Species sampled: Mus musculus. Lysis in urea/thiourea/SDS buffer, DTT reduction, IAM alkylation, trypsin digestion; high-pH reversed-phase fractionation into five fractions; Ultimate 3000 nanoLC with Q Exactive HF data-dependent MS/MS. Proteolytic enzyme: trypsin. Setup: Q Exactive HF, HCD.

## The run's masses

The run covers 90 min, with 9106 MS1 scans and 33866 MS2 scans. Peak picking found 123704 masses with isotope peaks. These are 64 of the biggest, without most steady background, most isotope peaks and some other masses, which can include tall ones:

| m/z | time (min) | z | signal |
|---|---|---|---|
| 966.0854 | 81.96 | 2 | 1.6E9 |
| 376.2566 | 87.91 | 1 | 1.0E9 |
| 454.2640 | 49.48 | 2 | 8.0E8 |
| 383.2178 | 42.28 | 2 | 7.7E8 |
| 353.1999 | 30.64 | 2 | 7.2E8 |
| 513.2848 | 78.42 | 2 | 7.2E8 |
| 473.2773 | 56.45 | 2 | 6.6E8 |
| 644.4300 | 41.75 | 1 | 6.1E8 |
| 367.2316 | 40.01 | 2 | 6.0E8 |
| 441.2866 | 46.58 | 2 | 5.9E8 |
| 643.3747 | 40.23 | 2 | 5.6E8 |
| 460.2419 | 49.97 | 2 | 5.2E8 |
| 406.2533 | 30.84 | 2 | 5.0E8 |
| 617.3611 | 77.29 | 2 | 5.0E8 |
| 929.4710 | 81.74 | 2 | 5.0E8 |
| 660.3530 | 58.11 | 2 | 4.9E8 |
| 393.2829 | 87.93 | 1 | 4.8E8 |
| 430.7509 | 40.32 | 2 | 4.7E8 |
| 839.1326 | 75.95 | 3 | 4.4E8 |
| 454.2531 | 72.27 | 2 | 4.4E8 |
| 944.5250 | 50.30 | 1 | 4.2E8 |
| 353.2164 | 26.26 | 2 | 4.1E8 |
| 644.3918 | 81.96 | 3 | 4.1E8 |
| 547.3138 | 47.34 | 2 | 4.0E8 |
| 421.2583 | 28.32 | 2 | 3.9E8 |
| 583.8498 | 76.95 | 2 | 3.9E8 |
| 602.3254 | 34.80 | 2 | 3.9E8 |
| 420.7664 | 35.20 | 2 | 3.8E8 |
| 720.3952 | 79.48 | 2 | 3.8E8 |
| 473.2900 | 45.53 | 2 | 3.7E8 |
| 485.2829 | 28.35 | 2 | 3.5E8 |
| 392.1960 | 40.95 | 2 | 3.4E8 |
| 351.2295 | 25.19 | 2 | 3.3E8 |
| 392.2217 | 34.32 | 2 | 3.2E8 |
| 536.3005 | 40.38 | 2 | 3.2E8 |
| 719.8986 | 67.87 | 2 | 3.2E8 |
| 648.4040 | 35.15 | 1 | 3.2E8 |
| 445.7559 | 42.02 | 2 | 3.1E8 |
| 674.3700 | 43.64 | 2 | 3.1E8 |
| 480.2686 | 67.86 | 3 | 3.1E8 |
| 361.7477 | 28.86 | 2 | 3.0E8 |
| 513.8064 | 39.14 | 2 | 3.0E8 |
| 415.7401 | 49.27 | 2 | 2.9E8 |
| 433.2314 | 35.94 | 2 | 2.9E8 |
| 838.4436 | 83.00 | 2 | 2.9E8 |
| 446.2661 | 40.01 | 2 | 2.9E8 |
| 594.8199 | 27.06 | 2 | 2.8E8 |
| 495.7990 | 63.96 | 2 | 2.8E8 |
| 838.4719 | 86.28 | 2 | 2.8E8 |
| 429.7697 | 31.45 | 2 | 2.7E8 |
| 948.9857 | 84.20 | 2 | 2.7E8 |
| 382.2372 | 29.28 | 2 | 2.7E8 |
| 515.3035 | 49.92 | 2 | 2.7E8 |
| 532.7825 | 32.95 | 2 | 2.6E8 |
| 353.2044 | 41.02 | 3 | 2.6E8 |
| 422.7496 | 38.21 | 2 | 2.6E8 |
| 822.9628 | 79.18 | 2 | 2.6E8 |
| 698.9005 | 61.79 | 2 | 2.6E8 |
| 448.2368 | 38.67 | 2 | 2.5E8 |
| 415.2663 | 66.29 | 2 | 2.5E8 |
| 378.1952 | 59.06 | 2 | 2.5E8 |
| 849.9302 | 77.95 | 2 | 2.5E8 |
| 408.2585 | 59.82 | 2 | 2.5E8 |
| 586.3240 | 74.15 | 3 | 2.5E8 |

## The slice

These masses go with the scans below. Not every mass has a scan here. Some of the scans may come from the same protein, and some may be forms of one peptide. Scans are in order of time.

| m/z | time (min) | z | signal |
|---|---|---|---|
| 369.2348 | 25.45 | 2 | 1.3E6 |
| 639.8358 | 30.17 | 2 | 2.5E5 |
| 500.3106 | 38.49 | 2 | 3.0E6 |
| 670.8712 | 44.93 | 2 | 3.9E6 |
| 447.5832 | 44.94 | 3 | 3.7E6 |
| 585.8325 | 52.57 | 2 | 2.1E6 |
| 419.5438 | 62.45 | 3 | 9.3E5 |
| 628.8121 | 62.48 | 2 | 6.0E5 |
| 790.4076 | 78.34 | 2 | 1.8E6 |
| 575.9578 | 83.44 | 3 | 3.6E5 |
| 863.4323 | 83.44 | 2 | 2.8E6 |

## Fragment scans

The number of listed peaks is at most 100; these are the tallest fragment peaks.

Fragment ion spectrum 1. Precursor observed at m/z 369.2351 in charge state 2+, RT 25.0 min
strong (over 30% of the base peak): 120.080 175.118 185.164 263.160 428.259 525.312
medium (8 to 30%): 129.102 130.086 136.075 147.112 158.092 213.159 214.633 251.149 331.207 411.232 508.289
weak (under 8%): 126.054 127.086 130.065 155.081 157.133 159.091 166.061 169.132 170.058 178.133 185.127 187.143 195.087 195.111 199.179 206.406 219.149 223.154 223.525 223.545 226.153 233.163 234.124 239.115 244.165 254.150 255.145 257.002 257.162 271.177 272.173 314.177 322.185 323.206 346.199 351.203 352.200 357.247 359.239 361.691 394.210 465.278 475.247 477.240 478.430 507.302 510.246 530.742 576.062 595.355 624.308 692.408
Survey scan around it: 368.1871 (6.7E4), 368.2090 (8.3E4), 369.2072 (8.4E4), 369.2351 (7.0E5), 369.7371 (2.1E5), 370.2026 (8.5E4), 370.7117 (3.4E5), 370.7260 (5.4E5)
Sequences that fit:
* VIPPGVR, very likely
Ions assigned: 525.312 -> y5, 428.259 -> y4, 185.164 -> a2, 263.160 -> y5(2+), 175.118 -> y1, 214.633 -> y4(2+), 411.232 -> y4-NH3, 331.207 -> y3, 213.159 -> b2, 508.289 -> y5-NH3, 158.092 -> y1-NH3, 155.081 -> internal-PG, 254.150 -> internal-PGV, 314.177 -> y3-NH3, 195.111 -> internal-PP, 127.086 -> internal-PG-CO, 351.203 -> internal-PPGV, 257.162 -> y2-NH3

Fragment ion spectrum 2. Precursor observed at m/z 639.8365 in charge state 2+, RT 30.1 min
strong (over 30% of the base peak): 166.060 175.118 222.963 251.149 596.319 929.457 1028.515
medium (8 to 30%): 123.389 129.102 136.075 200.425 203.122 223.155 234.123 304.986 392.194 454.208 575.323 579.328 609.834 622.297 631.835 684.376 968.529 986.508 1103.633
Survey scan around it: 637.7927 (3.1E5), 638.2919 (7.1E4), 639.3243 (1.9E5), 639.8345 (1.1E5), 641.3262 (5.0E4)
Sequences that fit:
* LHVNMGTTLHR, very likely
Ions assigned: 251.149 -> b2, 929.457 -> y8, 175.118 -> y1, 684.376 -> y6, 223.155 -> a2

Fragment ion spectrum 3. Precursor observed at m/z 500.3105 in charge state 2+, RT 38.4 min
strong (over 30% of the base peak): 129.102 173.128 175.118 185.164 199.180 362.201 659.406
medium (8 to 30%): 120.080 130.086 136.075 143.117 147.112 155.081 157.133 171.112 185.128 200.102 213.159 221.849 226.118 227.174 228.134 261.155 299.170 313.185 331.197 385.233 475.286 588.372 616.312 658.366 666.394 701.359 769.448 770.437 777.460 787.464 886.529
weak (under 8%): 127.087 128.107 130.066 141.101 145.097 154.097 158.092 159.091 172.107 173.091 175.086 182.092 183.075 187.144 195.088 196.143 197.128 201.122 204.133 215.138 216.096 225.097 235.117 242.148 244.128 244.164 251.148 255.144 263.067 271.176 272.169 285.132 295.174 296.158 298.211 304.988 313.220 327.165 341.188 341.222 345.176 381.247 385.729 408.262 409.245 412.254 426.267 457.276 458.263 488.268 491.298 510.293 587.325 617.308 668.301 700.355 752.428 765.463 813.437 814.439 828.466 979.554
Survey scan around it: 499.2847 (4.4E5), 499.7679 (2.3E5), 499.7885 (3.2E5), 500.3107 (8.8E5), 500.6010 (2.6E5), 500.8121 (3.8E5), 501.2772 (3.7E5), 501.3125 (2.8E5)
Sequences that fit:
* IVQALLTNK, near certain
Ions assigned: 185.164 -> a2, 129.102 -> y1-H2O, 362.201 -> y3, 659.406 -> y6, 213.159 -> b2, 261.155 -> y2, 787.464 -> y7, 770.437 -> y7-NH3, 147.112 -> y1, 475.286 -> y4, 313.185 -> internal-QAL, 588.372 -> y5, 130.086 -> y1-NH3, 385.233 -> y7-H2O(2+), 769.448 -> y7-H2O, 886.529 -> y8, 299.170 -> internal-VQA, 298.211 -> internal-ALL, 412.254 -> b4, 345.176 -> y3-NH3, 457.276 -> y4-H2O, 426.267 -> internal-QALL, 244.128 -> y2-NH3, 313.220 -> a3, 458.263 -> y4-NH3

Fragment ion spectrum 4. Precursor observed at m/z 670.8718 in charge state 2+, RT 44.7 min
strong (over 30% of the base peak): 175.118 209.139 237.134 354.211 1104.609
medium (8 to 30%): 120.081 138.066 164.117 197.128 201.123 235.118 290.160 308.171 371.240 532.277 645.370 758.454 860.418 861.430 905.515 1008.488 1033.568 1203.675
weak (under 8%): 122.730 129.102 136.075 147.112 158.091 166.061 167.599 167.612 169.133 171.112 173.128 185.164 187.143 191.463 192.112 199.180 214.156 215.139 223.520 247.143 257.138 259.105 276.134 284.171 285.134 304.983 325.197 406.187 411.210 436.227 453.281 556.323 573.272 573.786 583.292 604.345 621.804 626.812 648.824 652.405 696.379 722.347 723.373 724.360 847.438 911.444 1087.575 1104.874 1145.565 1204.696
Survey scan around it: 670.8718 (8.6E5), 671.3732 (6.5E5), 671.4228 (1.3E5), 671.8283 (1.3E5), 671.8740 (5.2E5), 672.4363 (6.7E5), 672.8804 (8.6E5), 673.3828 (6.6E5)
Sequences that fit:
* HVAQFLIGTAQR, near certain
Ions assigned: 209.139 -> a2, 1104.609 -> y10, 237.134 -> b2, 175.118 -> y1, 290.160 -> b3-H2O, 905.515 -> y8, 1203.675 -> y11, 1033.568 -> y9, 532.277 -> y5, 120.081 -> imm. F, 758.454 -> y7, 645.370 -> y6, 308.171 -> b3, 436.227 -> b4, 583.292 -> b5, 276.134 -> internal-QF, 1087.575 -> y10-NH3, 696.379 -> b6, 158.091 -> y1-NH3, 171.112 -> internal-VA

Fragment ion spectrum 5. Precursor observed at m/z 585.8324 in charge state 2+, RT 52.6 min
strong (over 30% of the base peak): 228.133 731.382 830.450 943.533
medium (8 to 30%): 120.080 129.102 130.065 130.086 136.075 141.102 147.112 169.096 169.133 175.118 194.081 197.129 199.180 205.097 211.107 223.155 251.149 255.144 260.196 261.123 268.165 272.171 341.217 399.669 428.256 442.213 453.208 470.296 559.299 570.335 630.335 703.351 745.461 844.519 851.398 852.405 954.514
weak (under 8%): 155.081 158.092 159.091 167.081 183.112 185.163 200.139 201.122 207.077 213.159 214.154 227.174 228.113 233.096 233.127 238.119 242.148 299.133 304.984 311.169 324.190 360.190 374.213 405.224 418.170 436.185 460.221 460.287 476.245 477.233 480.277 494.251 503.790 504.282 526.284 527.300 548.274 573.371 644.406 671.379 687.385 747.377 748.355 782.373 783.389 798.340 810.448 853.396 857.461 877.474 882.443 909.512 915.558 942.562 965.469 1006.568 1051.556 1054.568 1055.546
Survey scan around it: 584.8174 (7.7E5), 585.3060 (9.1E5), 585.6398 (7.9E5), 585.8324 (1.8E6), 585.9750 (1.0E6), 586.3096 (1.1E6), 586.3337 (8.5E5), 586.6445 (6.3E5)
Sequences that fit:
* VQIVTAMGVPR, near certain
Ions assigned: 228.133 -> b2, 943.533 -> y9, 731.382 -> y7, 830.450 -> y8, 211.107 -> b2-NH3, 175.118 -> y1, 630.335 -> y6, 341.217 -> b3, 272.171 -> y2, 559.299 -> y5, 169.133 -> internal-VP-CO, 255.144 -> y2-NH3, 428.256 -> y4, 197.129 -> internal-VP, 214.154 -> internal-QI-CO, 200.139 -> a2, 1054.568 -> y10-NH3, 158.092 -> y1-NH3, 185.163 -> internal-IV-CO, 183.112 -> internal-VT-H2O, 213.159 -> internal-IV, 201.122 -> internal-VT, 242.148 -> internal-QI, 324.190 -> b3-NH3

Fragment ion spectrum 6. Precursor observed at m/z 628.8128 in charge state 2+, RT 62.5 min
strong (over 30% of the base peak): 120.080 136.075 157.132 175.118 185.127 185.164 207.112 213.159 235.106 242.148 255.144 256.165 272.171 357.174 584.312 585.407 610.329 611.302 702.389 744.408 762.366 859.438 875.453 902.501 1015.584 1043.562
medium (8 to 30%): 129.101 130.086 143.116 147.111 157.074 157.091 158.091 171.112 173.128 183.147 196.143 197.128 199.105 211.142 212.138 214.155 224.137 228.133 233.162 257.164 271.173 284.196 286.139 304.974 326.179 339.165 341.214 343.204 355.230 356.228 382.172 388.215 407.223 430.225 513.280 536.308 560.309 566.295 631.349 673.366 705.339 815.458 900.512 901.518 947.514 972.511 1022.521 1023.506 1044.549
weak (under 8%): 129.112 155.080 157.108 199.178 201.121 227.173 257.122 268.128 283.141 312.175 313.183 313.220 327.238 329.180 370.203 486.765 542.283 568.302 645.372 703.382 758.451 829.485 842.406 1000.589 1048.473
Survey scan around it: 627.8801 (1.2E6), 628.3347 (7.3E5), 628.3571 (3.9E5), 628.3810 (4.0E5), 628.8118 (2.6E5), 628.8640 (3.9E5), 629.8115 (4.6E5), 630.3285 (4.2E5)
Sequences that fit:
* AYFLGYMVHR, near certain
Ions assigned: 175.118 -> y1, 762.366 -> y6, 120.080 -> imm. F, 207.112 -> a2, 235.106 -> b2, 136.075 -> imm. Y, 875.453 -> y7, 1022.521 -> y8, 158.091 -> y1-NH3, 382.172 -> b3, 705.339 -> y5, 542.283 -> y4, 157.108 -> y1-H2O, 129.112 -> imm. R, 312.175 -> y2

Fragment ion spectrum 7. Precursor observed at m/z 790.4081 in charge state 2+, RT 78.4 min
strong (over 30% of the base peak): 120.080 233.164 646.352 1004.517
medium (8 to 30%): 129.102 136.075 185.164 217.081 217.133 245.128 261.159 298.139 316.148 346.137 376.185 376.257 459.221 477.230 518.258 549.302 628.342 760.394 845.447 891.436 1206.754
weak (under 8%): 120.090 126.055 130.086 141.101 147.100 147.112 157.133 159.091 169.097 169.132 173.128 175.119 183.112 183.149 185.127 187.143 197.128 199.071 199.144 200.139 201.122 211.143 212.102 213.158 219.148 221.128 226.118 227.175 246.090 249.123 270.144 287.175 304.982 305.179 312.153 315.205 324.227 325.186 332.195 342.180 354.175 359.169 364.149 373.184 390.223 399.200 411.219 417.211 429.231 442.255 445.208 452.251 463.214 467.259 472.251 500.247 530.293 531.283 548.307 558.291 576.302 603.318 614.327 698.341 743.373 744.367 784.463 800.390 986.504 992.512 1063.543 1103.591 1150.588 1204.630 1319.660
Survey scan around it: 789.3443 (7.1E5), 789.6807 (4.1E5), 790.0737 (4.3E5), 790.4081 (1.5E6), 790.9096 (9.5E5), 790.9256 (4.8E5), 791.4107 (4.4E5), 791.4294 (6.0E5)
Sequences that fit:
* LFDTVIMNPPFGTK, near certain
Ions assigned: 646.352 -> y6, 120.080 -> imm. F, 233.164 -> a2, 1004.517 -> y9, 261.159 -> b2, 891.436 -> y8, 760.394 -> y7, 549.302 -> y5, 217.081 -> internal-DT, 346.137 -> internal-FDT-H2O, 298.139 -> internal-DTV-H2O, 376.185 -> b3, 459.221 -> b4-H2O, 628.342 -> y6-H2O, 185.164 -> internal-VI-CO, 129.102 -> y1-H2O, 477.230 -> b4, 245.128 -> internal-IM, 316.148 -> internal-DTV, 364.149 -> internal-FDT, 201.122 -> internal-TV, 213.158 -> internal-VI, 1319.660 -> y12, 558.291 -> b5-H2O, 1103.591 -> y10, 147.112 -> y1, 576.302 -> b5, 173.128 -> internal-TV-CO, 429.231 -> internal-DTVI, 130.086 -> y1-NH3, 305.179 -> y3, 743.373 -> y7-NH3, 342.180 -> internal-PPF, 199.071 -> internal-DT-H2O, 548.307 -> a5, 500.247 -> internal-PPFGT, 246.090 -> internal-MN, 531.283 -> y5-H2O, 1204.630 -> y11, 452.251 -> y4, 183.112 -> internal-TV-H2O, 212.102 -> internal-NP, 399.200 -> internal-PPFG, 463.214 -> internal-FDTV, 986.504 -> y9-H2O

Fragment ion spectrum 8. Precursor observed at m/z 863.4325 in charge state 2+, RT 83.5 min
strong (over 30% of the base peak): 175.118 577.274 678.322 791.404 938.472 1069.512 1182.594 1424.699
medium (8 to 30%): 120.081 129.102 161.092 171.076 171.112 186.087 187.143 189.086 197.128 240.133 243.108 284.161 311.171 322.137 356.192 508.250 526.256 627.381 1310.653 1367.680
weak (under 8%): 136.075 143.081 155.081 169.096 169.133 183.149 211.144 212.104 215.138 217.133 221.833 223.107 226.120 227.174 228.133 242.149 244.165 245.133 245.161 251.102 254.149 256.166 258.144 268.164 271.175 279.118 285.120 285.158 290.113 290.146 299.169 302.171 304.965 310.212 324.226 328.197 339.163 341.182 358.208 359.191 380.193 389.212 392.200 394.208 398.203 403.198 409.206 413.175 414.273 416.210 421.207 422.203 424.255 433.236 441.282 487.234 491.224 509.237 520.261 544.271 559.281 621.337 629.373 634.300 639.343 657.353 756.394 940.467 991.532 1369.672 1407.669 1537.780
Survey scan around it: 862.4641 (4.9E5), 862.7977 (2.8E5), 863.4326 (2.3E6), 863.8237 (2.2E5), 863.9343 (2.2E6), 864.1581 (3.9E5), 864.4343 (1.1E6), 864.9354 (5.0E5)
Sequences that fit:
* STIGGQIMFLTGMVDR, near certain
Ions assigned: 1069.512 -> y9, 938.472 -> y8, 1182.594 -> y10, 1424.699 -> y13, 175.118 -> y1, 678.322 -> y6, 791.404 -> y7, 577.274 -> y5, 356.192 -> internal-IGGQ, 284.161 -> b3-H2O, 243.108 -> internal-GGQ, 189.086 -> b2, 1367.680 -> y12, 161.092 -> a2, 171.076 -> b2-H2O, 1310.653 -> y11, 120.081 -> imm. F, 171.112 -> internal-IG, 186.087 -> internal-GQ, 187.143 -> internal-TI-CO, 197.128 -> internal-TI-H2O, 526.256 -> b6-H2O, 242.149 -> internal-QI, 1537.780 -> y14, 389.212 -> y3, 544.271 -> b6, 398.203 -> b5-H2O, 290.146 -> y2, 215.138 -> internal-TI, 359.191 -> b4, 228.133 -> internal-IGG, 520.261 -> internal-QIMF, 1407.669 -> y13-NH3, 403.198 -> internal-LTGM, 639.343 -> b7-H2O, 657.353 -> b7, 341.182 -> b4-H2O, 302.171 -> b3, 392.200 -> internal-IMF, 299.169 -> internal-GQI, 290.113 -> internal-TGM, 416.210 -> b5, 279.118 -> internal-MF

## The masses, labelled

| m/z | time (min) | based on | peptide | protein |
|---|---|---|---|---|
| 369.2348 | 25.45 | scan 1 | VIPPGVR | Virma |
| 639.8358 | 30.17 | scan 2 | LHVNMGTTLHR | Virma |
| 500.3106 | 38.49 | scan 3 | IVQALLTNK | Znfx1 |
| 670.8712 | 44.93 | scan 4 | HVAQFLIGTAQR | Dhx16 |
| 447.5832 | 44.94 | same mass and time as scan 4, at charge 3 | HVAQFLIGTAQR | Dhx16 |
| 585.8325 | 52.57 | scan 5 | VQIVTAMGVPR | Znfx1 |
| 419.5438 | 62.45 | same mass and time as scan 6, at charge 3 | AYFLGYMVHR | Polr2b |
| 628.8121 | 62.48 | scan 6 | AYFLGYMVHR | Polr2b |
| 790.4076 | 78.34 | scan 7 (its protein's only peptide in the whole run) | LFDTVIMNPPFGTK | Mettl5 (rests on one peptide) |
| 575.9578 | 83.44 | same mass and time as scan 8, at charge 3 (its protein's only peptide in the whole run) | STIGGQIMFLTGMVDR | Gspt2 (rests on one peptide) |
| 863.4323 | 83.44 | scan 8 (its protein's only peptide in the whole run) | STIGGQIMFLTGMVDR | Gspt2 (rests on one peptide) |

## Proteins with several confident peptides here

- Scans 1 and 2: 2 peptides of Protein virilizer homolog (Virma, A2AIV2). These scans cover residues 42-48 and 988-998 of its 1811 residues.
- Scans 3 and 5: 2 peptides of NFX1-type zinc finger-containing protein 1 (Znfx1, Q8R151). These scans cover residues 625-633 and 1824-1834 of its 1909 residues.